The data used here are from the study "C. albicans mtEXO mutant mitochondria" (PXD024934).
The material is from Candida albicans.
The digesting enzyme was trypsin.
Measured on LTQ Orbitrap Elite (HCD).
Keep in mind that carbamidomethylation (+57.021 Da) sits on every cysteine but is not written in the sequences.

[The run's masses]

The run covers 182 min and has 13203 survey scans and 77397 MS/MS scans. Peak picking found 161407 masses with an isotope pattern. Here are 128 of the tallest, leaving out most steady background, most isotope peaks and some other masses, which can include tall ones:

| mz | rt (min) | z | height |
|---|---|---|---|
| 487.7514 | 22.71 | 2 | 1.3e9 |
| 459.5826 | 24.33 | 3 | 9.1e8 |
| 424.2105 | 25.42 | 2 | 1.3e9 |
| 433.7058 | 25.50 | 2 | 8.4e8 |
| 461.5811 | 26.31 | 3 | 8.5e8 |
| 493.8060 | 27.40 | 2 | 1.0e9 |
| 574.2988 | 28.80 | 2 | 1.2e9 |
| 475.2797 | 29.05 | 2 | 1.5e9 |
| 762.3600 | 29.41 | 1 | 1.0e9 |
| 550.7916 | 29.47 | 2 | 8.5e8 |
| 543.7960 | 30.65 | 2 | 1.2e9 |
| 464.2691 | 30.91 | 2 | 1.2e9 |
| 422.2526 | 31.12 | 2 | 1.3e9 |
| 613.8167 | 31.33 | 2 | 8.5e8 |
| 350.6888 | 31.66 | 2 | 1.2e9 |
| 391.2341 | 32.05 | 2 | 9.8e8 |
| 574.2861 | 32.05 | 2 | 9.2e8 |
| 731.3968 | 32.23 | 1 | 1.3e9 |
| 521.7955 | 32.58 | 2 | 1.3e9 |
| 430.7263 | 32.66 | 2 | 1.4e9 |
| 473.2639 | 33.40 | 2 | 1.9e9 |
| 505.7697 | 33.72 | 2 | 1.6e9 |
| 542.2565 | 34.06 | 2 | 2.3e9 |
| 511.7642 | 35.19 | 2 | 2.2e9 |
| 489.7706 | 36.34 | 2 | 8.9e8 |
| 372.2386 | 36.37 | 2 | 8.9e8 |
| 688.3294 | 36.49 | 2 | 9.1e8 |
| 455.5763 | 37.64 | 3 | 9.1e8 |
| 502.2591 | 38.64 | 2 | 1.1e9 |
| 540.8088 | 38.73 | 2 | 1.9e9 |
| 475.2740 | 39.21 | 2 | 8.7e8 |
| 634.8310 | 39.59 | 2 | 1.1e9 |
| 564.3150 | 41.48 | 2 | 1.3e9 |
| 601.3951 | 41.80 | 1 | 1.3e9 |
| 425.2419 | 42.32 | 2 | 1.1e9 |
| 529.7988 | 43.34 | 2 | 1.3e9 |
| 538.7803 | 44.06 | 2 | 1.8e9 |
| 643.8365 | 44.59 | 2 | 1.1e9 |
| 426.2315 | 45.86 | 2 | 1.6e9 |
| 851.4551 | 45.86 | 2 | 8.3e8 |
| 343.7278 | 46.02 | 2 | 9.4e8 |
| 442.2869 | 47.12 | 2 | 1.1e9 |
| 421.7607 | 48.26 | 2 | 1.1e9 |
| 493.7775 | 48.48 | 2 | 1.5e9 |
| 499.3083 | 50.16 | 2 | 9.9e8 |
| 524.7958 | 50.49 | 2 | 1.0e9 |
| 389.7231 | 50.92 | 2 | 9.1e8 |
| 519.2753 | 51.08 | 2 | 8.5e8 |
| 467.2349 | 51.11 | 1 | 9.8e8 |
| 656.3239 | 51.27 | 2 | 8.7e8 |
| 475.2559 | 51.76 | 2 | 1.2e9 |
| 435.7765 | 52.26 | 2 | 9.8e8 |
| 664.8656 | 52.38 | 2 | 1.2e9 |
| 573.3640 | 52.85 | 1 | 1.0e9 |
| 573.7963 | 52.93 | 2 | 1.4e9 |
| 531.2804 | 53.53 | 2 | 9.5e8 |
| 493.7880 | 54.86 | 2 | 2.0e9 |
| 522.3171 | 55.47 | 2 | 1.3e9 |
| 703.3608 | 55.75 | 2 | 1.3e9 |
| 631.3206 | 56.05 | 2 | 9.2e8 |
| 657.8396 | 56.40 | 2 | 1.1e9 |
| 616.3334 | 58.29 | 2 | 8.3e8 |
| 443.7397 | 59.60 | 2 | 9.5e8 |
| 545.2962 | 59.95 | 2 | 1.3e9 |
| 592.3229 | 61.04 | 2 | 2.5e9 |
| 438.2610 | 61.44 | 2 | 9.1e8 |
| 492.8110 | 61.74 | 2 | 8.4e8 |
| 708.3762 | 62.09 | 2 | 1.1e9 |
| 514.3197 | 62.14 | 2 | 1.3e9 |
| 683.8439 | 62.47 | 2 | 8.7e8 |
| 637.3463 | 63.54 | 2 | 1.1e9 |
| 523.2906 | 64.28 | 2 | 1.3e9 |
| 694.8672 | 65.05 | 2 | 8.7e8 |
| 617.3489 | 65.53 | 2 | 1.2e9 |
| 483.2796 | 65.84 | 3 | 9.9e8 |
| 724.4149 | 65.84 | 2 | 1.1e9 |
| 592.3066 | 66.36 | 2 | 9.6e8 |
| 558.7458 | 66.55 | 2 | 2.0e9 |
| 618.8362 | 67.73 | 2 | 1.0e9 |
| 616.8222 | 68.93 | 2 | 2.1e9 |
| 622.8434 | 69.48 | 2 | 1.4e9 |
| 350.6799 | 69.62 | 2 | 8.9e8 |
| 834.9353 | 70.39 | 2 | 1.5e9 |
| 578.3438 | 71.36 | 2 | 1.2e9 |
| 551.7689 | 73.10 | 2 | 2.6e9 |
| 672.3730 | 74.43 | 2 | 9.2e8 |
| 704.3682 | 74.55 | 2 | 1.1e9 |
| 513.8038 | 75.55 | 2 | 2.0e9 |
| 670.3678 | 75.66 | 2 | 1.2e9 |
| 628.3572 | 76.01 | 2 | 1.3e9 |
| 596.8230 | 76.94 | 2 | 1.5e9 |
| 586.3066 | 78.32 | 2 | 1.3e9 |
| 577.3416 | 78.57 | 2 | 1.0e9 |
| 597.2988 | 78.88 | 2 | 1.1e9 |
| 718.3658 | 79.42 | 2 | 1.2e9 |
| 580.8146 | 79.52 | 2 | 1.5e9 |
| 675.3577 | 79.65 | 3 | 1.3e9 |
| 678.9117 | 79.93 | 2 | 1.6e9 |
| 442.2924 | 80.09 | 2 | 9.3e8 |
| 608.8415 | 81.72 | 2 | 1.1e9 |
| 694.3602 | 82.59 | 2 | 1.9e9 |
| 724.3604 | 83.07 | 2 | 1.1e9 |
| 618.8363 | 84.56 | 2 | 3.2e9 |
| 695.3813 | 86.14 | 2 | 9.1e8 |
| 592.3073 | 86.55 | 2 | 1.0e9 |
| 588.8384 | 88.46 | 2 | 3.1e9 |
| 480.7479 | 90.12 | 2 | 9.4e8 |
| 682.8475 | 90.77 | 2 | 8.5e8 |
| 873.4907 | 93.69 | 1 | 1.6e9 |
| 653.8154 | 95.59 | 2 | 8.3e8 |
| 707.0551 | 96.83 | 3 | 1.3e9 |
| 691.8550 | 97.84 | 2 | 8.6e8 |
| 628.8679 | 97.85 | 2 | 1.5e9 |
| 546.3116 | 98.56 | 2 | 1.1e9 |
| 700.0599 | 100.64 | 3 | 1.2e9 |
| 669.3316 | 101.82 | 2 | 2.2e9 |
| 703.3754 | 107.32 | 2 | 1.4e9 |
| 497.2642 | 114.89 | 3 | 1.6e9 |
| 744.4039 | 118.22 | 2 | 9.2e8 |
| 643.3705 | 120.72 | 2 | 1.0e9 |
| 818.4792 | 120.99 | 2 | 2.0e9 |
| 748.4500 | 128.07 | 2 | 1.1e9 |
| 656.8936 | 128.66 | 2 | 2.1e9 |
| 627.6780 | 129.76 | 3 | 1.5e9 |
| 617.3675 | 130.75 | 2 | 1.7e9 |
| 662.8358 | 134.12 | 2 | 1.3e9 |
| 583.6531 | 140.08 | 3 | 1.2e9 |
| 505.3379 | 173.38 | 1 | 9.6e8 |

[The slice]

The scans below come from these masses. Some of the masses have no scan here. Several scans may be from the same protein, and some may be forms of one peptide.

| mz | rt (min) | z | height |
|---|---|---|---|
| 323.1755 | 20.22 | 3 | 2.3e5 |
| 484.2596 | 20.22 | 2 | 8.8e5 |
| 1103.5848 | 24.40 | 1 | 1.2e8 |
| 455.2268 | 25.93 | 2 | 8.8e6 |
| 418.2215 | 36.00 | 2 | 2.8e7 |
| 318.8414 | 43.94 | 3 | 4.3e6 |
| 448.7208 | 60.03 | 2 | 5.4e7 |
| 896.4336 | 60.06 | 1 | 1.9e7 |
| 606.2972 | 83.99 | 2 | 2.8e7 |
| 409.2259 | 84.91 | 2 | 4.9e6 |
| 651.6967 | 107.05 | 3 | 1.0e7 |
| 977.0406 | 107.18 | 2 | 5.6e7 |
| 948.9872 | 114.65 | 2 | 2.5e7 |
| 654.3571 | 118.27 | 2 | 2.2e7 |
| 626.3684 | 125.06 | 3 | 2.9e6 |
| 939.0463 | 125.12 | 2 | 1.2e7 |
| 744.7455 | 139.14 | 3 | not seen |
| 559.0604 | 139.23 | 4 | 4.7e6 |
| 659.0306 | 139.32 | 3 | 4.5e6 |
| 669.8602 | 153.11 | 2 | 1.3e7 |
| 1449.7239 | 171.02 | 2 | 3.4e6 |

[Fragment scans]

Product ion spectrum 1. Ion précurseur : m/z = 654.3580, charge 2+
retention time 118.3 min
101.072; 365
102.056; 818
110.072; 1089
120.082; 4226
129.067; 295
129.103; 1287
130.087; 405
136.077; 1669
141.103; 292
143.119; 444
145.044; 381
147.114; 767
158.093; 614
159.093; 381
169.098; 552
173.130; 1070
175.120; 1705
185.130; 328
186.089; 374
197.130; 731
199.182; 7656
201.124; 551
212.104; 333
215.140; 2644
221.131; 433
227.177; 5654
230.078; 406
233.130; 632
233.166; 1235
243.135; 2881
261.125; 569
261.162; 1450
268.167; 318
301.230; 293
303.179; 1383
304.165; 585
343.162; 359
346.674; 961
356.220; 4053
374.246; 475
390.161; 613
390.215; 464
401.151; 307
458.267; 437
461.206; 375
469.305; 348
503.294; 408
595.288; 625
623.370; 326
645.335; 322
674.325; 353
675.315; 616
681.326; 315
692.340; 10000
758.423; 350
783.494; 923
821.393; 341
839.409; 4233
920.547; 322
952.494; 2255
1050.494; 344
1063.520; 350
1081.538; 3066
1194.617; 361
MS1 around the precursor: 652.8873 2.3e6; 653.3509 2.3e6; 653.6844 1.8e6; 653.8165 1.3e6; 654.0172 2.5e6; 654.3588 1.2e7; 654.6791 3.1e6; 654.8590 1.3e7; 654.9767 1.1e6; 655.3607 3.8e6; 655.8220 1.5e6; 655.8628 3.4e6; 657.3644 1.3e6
Top candidate: LLELFPYEAGR
Conf.: 0.99
Protein: Phosphatidylinositol-3-phosphate-binding protein (BEM1, A0A1D8PLB6)
Peak identities: 692.340: y6; 199.182: a2; 227.177: b2; 839.409: y7; 120.082: Imm-F; 356.220: b3; 1081.538: y9; 243.135: int. LE; 215.140: int. LE-CO; 952.494: y8; 175.120: y1; 136.077: Imm-Y; 261.162: int. LF; 303.179: y3; 233.166: int. LF-CO; 346.674: y6(2+); 102.056: Imm-E; 233.130: int. PY-CO; 595.288: y5; 675.315: y6-NH3; 158.093: y1-NH3; 261.125: int. PY; 461.206: int. PYEA; 101.072: int. AG-CO; 1194.617: y10; 674.325: y6-H2O; 1063.520: y9-H2O; 469.305: b4; 821.393: y7-H2O; 129.067: int. AG

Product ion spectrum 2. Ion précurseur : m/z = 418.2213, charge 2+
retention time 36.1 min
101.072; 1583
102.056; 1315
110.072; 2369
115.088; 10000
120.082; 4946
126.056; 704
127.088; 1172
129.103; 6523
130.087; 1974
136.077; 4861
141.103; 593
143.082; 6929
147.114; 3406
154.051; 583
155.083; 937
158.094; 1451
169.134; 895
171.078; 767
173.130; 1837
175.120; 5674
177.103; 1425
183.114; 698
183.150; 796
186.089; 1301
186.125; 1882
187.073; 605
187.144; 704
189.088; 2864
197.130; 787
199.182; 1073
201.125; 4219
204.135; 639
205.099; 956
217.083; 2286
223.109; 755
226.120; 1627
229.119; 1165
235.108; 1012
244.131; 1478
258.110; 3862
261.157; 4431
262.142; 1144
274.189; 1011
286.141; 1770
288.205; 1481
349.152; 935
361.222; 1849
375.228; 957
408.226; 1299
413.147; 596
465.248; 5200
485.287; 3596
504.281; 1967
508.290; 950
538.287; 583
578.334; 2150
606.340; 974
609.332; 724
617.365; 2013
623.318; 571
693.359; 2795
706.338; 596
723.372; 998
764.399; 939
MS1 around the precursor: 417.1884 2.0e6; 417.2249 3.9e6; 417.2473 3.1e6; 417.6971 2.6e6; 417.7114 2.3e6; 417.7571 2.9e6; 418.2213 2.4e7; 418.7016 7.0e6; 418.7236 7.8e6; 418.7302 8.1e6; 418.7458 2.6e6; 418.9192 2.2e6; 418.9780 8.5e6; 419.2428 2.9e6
Top candidate: AADIGFNK
Conf.: 0.99
Protein: Small ribosomal subunit protein uS14 (CAALFM_CR08480CA, A0A1D8PTR4)
Peak identities: 115.088: a2; 143.082: b2; 129.103: y1-H2O; 465.248: y4; 120.082: Imm-F; 261.157: y2; 258.110: b3; 147.114: y1; 693.359: y6; 578.334: y5; 130.087: y1-NH3; 286.141: int. DIG; 244.131: y2-NH3; 408.226: y3; 764.399: y7

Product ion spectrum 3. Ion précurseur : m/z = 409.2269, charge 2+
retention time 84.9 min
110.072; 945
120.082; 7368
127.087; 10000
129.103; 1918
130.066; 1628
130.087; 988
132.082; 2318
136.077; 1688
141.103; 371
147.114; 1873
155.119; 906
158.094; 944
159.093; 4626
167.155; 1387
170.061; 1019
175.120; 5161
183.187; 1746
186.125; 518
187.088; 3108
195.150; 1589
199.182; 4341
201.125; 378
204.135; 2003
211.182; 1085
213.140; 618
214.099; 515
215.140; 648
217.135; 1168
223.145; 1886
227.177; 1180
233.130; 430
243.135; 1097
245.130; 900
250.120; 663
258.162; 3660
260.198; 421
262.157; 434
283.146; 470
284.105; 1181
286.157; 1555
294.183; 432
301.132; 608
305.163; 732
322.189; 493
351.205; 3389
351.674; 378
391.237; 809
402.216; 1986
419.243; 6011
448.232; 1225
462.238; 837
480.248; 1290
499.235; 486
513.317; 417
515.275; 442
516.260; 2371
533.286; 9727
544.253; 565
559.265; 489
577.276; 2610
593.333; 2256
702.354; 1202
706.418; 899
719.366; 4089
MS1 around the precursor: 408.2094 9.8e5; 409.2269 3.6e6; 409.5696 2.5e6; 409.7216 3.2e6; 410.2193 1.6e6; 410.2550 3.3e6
Top candidate: no peptide assigned

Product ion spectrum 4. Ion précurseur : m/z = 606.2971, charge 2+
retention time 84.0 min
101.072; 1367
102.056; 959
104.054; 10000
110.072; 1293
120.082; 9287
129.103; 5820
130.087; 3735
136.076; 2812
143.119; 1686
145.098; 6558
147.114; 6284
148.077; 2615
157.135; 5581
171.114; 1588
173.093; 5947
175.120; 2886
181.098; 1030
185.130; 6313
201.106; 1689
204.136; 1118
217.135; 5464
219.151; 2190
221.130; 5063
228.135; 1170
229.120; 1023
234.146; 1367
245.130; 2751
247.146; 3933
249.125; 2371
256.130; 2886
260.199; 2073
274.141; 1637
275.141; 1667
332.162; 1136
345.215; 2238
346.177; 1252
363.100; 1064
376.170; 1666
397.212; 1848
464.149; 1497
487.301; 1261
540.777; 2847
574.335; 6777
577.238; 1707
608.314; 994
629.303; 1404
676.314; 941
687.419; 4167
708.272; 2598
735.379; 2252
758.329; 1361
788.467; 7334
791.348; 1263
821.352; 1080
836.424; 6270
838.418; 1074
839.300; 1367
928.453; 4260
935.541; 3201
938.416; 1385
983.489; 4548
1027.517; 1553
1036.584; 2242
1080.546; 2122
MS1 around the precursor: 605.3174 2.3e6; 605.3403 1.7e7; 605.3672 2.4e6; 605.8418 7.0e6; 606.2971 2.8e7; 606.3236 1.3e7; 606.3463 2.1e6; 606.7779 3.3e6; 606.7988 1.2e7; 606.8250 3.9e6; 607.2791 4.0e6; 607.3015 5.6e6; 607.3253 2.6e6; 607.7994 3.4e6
Top candidate: MPFTCSDIIK
Conf.: 0.99
Protein: Plasma membrane proteolipid 3 (PMP5, A0A1D8PCT3)
Peak identities: 104.054: Imm-M; 120.082: Imm-F; 147.114: y1; 836.424: y7; 129.103: y1-H2O; 983.489: y8; 130.087: y1-NH3; 540.777: y9(2+); 708.272: int. PFTCSD; 735.379: y6; 1080.546: y9; 260.199: y2; 201.106: a2; 376.170: b3; 464.149: int. TCSD; 346.177: int. PFT; 363.100: int. CSD
Probably mixed in: TATFTISALQR [z=2] - 173.093: b2; 175.120: y1; 274.141: b3; 487.301: y4; 574.335: y5; 687.419: y6; 788.467: y7; 935.541: y8; 1036.584: y9

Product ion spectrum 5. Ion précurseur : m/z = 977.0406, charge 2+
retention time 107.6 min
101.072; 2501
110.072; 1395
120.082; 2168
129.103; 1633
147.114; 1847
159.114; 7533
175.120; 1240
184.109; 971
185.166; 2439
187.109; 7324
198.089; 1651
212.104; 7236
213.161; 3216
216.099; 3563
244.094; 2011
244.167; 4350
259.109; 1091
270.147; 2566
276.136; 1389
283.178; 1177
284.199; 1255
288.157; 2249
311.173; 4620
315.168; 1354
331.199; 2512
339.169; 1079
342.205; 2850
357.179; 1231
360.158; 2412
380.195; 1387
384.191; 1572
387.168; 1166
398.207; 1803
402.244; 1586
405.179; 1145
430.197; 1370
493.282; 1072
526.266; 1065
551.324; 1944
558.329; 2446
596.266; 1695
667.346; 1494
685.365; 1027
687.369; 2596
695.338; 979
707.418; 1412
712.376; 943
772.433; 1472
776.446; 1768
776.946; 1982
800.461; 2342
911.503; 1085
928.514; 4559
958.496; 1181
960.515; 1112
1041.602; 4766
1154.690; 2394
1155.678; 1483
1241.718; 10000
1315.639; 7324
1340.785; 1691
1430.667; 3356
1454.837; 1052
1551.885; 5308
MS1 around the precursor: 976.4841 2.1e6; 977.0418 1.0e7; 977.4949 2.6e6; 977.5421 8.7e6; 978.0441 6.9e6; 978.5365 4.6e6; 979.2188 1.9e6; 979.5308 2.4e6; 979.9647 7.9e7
Top candidate: SVTNPNVSLIQIEGVASPK
Conf.: 0.99
Protein: Large ribosomal subunit protein eL33 (RPL33A, A0A1D8PHH4)
Peak identities: 1241.718: y12; 159.114: a2; 187.109: b2; 212.104: int. NP; 1551.885: y15; 1041.602: y10; 311.173: int. PNV; 928.514: y9; 244.167: y2; 216.099: int. TN; 687.369: y7; 270.147: b3-H2O; 331.199: y3; 101.072: Imm-Q; 558.329: y6; 1154.690: y11; 800.461: y8; 288.157: b3; 776.946: y15(2+) M+1; 147.114: y1; 398.207: int. PNVS; 776.446: y15(2+); 596.266: b6-NH3; 1340.785: y13; 198.089: int. TN-H2O; 129.103: y1-H2O; 384.191: b4-H2O; 315.168: int. VTN; 357.179: int. EGVA; 1454.837: y14; 695.338: b7-NH3; 184.109: int. NP-CO; 712.376: b7

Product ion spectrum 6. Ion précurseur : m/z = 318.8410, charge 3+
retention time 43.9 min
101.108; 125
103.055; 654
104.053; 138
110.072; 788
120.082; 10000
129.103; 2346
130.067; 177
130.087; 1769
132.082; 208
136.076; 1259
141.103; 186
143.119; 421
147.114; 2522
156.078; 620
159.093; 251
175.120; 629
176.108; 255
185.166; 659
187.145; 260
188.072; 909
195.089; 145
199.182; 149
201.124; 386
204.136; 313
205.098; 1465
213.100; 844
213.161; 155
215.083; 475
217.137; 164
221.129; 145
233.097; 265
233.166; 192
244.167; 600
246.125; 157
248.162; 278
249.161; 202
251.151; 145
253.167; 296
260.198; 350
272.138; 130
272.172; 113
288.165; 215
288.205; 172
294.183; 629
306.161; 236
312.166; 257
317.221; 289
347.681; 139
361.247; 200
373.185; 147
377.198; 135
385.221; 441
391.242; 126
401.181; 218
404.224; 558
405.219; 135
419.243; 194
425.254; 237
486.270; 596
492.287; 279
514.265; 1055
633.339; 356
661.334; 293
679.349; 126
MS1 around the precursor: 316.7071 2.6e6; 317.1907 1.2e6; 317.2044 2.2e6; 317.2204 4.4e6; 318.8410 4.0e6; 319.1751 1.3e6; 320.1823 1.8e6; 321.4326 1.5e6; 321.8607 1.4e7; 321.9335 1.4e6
Top candidate: FLRDEFK
Conf.: 0.95
Protein: Complex 1 LYR protein (CAALFM_C100370WA, A0A1D8PC68)
Peak identities: 120.082: Imm-F; 147.114: y1; 129.103: y1-H2O; 130.087: y1-NH3; 514.265: int. LRDE; 294.183: y2; 404.224: y6(2+); 385.221: int. LRD; 633.339: a5; 661.334: b5; 401.181: int. RDE; 233.166: a2; 347.681: y5(2+); 405.219: y3-H2O; 272.138: int. RD; 101.108: Imm-K

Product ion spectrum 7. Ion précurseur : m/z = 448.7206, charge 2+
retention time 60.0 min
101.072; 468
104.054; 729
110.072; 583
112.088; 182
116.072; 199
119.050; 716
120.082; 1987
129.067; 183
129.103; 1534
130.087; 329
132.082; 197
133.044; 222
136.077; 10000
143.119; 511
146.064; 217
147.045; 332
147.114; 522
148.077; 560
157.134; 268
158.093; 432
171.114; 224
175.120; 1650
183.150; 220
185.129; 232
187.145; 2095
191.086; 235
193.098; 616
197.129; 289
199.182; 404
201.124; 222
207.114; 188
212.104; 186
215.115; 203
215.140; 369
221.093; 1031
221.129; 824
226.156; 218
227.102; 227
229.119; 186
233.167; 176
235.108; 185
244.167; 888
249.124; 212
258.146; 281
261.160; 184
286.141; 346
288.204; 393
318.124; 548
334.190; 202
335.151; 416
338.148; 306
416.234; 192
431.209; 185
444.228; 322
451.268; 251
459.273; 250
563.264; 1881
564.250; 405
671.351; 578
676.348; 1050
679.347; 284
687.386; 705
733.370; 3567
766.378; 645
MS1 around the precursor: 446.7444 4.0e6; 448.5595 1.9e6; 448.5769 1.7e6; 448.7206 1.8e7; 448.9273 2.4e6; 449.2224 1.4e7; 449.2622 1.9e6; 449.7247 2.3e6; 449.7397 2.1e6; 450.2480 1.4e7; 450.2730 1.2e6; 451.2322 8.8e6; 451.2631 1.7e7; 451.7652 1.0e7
Top candidate: YGLDLCR
Conf.: 0.98
Protein: Small ribosomal subunit protein uS14 (CAALFM_CR08480CA, A0A1D8PTR4)
Peak identities: 136.077: Imm-Y; 733.370: y6; 563.264: y4; 175.120: y1; 676.348: y5; 221.093: b2; 193.098: a2; 318.124: y2-NH3; 143.119: int. GL-CO; 158.093: y1-NH3; 335.151: y2; 286.141: int. GLD; 171.114: int. GL; 201.124: int. LD-CO; 133.044: Imm-C(cam); 229.119: int. LD; 431.209: y3-NH3; 112.088: Imm-R-NH3

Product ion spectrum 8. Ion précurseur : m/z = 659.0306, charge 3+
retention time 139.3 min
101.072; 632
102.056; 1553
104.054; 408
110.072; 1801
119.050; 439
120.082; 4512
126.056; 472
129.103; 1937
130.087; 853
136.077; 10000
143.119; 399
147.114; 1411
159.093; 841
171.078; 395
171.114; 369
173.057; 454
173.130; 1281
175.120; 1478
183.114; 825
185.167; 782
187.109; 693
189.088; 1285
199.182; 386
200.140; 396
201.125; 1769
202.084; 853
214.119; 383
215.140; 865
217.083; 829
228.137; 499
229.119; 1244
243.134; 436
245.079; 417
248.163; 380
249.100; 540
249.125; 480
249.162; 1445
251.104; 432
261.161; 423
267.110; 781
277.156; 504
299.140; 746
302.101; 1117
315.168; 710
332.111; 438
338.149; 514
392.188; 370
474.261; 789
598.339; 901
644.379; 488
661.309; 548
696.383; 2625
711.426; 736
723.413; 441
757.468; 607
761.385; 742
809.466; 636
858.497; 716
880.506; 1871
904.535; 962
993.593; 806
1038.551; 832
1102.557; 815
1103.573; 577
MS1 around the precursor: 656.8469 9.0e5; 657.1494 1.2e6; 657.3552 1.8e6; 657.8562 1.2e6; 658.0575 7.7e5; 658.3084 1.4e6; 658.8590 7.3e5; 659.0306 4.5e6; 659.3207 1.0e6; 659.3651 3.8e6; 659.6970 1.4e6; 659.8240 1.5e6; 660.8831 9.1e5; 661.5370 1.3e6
Top candidate: LDYYLSNLIALPSHISR
Conf.: 0.90
Protein: Phosphatidylinositol-3-phosphate-binding protein (BEM1, A0A1D8PLB6)
Peak identities: 136.077: Imm-Y; 696.383: y6; 880.506: y8; 110.072: Imm-H; 201.125: a2; 175.120: y1; 229.119: b2; 993.593: y9; 315.168: int. LSN; 809.466: y7; 392.188: b3
Probably mixed in: SEDEFLYLFR [z=2] - 217.083: b2; 332.111: b3; 598.339: y4; 711.426: y5; 858.497: y6; 1102.557: y8

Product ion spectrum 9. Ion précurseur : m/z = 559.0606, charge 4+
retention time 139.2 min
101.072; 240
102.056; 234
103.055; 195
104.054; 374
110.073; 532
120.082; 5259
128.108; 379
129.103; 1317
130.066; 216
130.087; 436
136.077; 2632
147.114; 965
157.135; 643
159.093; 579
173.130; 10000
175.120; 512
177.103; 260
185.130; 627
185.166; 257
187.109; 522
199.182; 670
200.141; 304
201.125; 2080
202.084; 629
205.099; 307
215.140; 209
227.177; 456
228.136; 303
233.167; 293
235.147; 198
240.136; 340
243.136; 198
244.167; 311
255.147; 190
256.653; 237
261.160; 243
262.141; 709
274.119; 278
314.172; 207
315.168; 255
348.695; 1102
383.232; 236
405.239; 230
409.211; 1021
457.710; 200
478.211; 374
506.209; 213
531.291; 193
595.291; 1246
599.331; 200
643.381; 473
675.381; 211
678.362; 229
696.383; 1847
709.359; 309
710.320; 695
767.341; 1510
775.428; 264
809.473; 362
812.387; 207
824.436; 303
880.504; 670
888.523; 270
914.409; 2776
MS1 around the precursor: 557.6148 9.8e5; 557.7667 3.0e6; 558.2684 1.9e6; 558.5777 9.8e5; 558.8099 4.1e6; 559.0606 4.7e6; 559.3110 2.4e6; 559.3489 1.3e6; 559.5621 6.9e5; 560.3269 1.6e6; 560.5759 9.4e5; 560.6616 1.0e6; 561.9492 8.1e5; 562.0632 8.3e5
Top candidate: EKLDYYLSNLIALPSHISR isolated at M+1
Conf.: 0.90
Protein: Phosphatidylinositol-3-phosphate-binding protein (BEM1, A0A1D8PLB6)
Peak identities: 136.077: Imm-Y; 696.383: y6; 348.695: y6(2+); 880.504: y8; 110.073: Imm-H; 175.120: y1; 809.473: y7; 240.136: b2-H2O; 256.653: y4(2+); 102.056: a1; 405.239: y7(2+); 812.387: b6; 599.331: y5

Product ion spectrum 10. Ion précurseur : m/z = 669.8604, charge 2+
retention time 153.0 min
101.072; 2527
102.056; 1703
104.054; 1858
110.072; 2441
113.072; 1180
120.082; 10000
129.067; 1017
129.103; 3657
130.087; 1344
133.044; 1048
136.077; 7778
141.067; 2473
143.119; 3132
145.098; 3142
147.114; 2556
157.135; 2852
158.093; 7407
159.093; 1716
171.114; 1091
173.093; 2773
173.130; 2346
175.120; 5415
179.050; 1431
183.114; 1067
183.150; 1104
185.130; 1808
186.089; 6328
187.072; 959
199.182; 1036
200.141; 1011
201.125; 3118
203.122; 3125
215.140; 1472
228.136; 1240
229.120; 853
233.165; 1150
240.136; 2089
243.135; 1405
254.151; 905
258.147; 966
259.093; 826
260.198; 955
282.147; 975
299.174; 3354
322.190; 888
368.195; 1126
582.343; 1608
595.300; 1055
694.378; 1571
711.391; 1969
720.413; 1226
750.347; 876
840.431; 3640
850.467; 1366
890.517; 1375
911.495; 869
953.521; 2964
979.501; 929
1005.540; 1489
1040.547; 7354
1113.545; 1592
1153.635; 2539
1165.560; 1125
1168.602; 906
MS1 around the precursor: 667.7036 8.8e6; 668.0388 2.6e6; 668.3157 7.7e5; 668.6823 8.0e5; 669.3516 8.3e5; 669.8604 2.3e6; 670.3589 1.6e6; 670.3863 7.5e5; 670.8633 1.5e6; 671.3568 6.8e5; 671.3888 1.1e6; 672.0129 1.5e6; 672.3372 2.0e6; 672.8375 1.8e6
Top candidate: NALSLEEFLFR
Conf.: 0.99
Protein: Complex 1 LYR protein (CAALFM_C100370WA, A0A1D8PC68)
Peak identities: 120.082: Imm-F; 158.093: a2; 1040.547: y8; 186.089: b2; 175.120: y1; 840.431: y6; 299.174: b3; 953.521: y7; 1153.635: y9; 711.391: y5; 102.056: Imm-E; 582.343: y4; 368.195: b4-H2O; 282.147: b3-NH3; 322.190: y2

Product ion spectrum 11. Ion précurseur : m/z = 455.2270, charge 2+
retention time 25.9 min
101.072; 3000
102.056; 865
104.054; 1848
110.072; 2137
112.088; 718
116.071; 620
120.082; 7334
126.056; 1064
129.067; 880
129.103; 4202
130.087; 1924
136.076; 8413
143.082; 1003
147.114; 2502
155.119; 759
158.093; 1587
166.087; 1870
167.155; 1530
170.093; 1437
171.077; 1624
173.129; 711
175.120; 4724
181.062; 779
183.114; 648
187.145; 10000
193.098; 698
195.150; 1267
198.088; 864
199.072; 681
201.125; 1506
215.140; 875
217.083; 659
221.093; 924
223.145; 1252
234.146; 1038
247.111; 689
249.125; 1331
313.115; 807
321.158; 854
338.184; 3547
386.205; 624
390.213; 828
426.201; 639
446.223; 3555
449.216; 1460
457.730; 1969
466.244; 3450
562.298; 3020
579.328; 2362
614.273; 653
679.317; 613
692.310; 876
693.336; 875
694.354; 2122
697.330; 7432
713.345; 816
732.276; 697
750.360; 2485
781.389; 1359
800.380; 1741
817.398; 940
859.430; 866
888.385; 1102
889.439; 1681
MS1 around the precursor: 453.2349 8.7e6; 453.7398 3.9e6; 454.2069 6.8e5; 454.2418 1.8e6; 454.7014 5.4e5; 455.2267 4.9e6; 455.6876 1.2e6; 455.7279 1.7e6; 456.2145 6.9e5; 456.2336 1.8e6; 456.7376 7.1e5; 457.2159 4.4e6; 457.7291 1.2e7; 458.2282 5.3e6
Top candidate: QSDLQYR
Conf.: 0.99
Protein: Complex 1 LYR protein (CAALFM_C100370WA, A0A1D8PC68)
Peak identities: 136.076: Imm-Y; 175.120: y1; 446.223: precursor-H2O(2+); 338.184: y2; 466.244: y3; 562.298: y4-NH3; 101.072: a1; 579.328: y4; 694.354: y5; 158.093: y1-NH3; 449.216: y3-NH3; 781.389: y6; 198.088: b2-H2O; 321.158: y2-NH3; 313.115: b3-H2O; 112.088: Imm-R-NH3; 199.072: b2-NH3; 426.201: b4-H2O

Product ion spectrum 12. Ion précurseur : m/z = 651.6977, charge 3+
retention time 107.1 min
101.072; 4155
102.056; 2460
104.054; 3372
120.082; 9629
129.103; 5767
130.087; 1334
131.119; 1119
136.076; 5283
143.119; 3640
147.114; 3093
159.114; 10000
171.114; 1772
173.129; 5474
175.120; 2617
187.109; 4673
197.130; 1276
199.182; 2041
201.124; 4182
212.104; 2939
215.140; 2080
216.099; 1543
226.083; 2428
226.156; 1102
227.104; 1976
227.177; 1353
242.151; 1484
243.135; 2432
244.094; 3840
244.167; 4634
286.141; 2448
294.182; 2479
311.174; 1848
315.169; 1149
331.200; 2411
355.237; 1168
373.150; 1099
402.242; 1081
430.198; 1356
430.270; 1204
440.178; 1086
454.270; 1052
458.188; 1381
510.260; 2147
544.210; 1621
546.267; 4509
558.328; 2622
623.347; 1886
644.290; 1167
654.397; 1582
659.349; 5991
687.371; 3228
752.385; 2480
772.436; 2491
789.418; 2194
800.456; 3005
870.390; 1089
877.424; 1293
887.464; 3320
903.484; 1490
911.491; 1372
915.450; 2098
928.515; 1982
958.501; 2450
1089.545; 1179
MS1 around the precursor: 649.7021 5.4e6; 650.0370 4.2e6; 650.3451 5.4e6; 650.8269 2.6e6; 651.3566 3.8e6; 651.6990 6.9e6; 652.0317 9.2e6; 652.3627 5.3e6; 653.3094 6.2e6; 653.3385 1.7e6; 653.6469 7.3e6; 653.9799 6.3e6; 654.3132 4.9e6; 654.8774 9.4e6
Same neutral mass as scan 5, at another charge and at about the same time. Recurring here: that scan's b2, y1, y2, y3, y6, y7, y8 and y9.
Top candidate: SVTNPNVSLIQIEGVASPK
Conf.: 0.99
Protein: Large ribosomal subunit protein eL33 (RPL33A, A0A1D8PHH4)
Peak identities: 159.114: a2; 129.103: y1-H2O; 187.109: b2; 244.167: y2; 101.072: Imm-Q; 687.371: y7; 147.114: y1; 800.456: y8; 558.328: y6; 102.056: Imm-E; 286.141: int. EGV; 331.200: y3; 928.515: y9; 311.174: int. PNV; 242.151: y5-H2O(2+); 911.491: y9-NH3; 130.087: y1-NH3; 355.237: int. LIQ; 315.169: int. VTN; 226.156: y2-H2O

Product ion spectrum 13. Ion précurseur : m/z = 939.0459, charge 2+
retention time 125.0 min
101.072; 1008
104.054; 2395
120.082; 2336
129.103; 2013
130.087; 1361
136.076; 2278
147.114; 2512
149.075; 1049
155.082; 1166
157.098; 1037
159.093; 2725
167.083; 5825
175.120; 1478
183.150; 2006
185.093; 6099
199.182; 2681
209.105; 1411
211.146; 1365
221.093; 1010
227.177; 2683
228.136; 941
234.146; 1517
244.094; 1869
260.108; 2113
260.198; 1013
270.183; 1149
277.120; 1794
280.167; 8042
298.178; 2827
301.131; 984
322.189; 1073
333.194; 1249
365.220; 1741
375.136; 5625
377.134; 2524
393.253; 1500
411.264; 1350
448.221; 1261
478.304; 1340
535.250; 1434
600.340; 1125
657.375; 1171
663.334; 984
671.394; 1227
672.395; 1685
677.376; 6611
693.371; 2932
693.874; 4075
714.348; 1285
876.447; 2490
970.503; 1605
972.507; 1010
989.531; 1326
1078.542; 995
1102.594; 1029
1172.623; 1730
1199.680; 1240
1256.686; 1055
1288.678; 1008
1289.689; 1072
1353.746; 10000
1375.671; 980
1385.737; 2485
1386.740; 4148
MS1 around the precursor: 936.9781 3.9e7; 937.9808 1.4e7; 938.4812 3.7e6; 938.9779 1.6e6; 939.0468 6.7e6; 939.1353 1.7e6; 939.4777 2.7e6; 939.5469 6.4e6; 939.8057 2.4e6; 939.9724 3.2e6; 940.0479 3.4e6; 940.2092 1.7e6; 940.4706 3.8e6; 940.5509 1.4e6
Top candidate: IIPSIPGPLINVNDSISK
Conf.: 0.99
Protein: Phosphatidylinositol-3-phosphate-binding protein (BEM1, A0A1D8PLB6)
Peak identities: 1353.746: y13; 280.167: int. IPS-H2O; 677.376: y13(2+); 298.178: int. IPS; 227.177: b2; 199.182: a2; 147.114: y1; 876.447: y8; 129.103: y1-H2O; 365.220: int. IPGP; 234.146: y2; 393.253: b4-H2O; 130.087: y1-NH3; 411.264: b4; 478.304: int. PGPLI; 989.531: y9; 1199.680: y11; 600.340: y11(2+); 1256.686: y12; 972.507: y9-NH3; 663.334: y6

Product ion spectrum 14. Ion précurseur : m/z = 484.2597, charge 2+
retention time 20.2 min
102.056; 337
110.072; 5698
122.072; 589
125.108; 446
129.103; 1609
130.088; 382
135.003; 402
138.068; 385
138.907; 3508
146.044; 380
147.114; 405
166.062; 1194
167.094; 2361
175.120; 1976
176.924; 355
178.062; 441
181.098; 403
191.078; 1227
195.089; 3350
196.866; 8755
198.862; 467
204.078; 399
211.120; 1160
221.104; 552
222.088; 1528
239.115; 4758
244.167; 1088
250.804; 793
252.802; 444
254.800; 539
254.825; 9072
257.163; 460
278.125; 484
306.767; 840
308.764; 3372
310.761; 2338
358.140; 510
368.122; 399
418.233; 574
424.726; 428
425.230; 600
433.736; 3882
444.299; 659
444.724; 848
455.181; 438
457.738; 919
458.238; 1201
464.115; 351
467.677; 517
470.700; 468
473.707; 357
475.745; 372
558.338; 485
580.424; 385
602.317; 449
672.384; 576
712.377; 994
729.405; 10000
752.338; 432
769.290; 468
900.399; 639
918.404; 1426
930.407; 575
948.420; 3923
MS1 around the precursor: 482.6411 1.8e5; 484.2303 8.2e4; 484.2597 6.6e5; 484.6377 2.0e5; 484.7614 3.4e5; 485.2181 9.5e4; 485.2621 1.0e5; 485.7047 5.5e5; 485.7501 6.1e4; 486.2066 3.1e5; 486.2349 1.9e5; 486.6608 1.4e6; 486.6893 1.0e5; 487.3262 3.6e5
Top candidate: THGNNGLVR
Conf.: 0.99
Protein: Large ribosomal subunit protein eL33 (RPL33A, A0A1D8PHH4)
Peak identities: 729.405: y7; 110.072: Imm-H; 239.115: b2; 433.736: y8(2+); 175.120: y1; 211.120: a2; 712.377: y7-NH3; 444.299: y4; 672.384: y6; 221.104: b2-H2O; 558.338: y5; 278.125: b3-H2O; 257.163: y2-NH3; 475.745: precursor-NH3(2+)

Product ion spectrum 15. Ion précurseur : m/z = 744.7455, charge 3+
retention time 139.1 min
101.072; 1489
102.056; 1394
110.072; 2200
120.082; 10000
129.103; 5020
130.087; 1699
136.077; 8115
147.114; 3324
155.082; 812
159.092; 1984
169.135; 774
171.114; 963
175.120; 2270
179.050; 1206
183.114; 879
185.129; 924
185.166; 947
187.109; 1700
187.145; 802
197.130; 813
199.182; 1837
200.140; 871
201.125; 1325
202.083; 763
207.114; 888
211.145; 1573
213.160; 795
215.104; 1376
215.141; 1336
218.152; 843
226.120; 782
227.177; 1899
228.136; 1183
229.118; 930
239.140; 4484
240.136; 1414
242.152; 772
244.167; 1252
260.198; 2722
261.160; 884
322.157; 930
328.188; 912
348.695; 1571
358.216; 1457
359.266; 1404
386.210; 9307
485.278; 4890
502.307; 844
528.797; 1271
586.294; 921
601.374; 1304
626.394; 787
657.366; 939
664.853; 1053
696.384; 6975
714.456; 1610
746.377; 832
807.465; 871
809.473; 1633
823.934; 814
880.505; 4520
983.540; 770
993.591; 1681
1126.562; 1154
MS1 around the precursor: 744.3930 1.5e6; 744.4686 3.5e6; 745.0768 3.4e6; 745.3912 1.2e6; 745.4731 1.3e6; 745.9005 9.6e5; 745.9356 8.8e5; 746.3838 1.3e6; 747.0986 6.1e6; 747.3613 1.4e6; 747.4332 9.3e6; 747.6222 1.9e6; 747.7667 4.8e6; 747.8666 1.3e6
Relative to scan 8, the neutral mass is about 257.14 Da heavier. Shared peaks include that scan's y1, y6, y7, y8 and y9.
Top candidate: EKLDYYLSNLIALPSHISR
Conf.: 0.90
Protein: Phosphatidylinositol-3-phosphate-binding protein (BEM1, A0A1D8PLB6)
Peak identities: 136.077: Imm-Y; 696.384: y6; 880.505: y8; 175.120: y1; 110.072: Imm-H; 993.591: y9; 809.473: y7; 348.695: y6(2+); 358.216: y3-NH3; 240.136: b2-H2O; 102.056: a1; 1126.562: b9

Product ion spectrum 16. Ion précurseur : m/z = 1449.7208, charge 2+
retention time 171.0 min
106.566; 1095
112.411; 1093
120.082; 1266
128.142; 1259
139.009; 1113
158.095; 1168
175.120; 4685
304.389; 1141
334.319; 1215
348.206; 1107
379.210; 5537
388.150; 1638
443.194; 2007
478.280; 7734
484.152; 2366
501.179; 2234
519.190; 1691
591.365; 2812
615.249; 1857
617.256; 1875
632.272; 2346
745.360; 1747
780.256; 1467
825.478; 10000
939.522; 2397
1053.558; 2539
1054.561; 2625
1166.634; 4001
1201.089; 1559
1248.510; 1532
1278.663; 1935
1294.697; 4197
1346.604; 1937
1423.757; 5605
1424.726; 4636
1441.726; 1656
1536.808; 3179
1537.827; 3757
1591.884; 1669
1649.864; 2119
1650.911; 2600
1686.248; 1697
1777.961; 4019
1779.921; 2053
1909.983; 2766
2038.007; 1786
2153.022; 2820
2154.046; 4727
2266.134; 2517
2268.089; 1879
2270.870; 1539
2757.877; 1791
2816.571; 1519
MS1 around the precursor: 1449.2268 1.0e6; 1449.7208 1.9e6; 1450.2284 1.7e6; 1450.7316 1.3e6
Top candidate: no confident match

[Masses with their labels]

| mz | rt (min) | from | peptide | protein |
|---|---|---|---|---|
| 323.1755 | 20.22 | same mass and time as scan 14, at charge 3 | THGNNGLVR | RPL33A |
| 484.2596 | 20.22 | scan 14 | THGNNGLVR | RPL33A |
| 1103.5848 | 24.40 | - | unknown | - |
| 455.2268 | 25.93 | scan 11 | QSDLQYR | Complex 1 LYR protein (A0A1D8PC68) |
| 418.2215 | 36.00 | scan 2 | AADIGFNK | CAALFM_CR08480CA |
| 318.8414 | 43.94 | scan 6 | FLRDEFK | Complex 1 LYR protein (A0A1D8PC68) |
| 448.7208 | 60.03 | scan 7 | YGLDLCR | CAALFM_CR08480CA |
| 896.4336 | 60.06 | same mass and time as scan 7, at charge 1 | YGLDLCR | CAALFM_CR08480CA |
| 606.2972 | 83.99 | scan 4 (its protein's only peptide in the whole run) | MPFTCSDIIK | PMP5 (rests on one peptide) |
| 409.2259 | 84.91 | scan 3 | unknown | - |
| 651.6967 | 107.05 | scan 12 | SVTNPNVSLIQIEGVASPK | RPL33A |
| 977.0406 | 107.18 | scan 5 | SVTNPNVSLIQIEGVASPK | RPL33A |
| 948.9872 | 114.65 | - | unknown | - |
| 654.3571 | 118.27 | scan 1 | LLELFPYEAGR | BEM1 |
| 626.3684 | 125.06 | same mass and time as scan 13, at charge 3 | IIPSIPGPLINVNDSISK | BEM1 |
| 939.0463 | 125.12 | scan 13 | IIPSIPGPLINVNDSISK | BEM1 |
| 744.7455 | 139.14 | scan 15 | EKLDYYLSNLIALPSHISR | BEM1 |
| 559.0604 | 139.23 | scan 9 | EKLDYYLSNLIALPSHISR isolated at M+1 | BEM1 |
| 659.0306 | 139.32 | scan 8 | LDYYLSNLIALPSHISR | BEM1 |
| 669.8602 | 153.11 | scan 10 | NALSLEEFLFR | Complex 1 LYR protein (A0A1D8PC68) |
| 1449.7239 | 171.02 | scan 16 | unknown | - |

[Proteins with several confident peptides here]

- Scans 1, 8, 9, 13 and 15: 4 peptides of Phosphatidylinositol-3-phosphate-binding protein (BEM1, A0A1D8PLB6). These scans cover residues 339-349, 356-373 and 377-395 of its 632 residues.
- Scans 2 and 7: 2 peptides of Small ribosomal subunit protein uS14 (CAALFM_CR08480CA, A0A1D8PTR4). These scans cover residues 34-40 and 47-54 of its 56 residues.
- Scans 5, 12 and 14: 2 peptides of Large ribosomal subunit protein eL33 (RPL33A, A0A1D8PHH4). These scans cover residues 21-39 and 74-82 of its 107 residues.
- Scans 6, 10 and 11: 3 peptides of Complex 1 LYR protein (CAALFM_C100370WA, A0A1D8PC68). These scans cover residues 15-25, 51-57 and 62-68 of its 94 residues.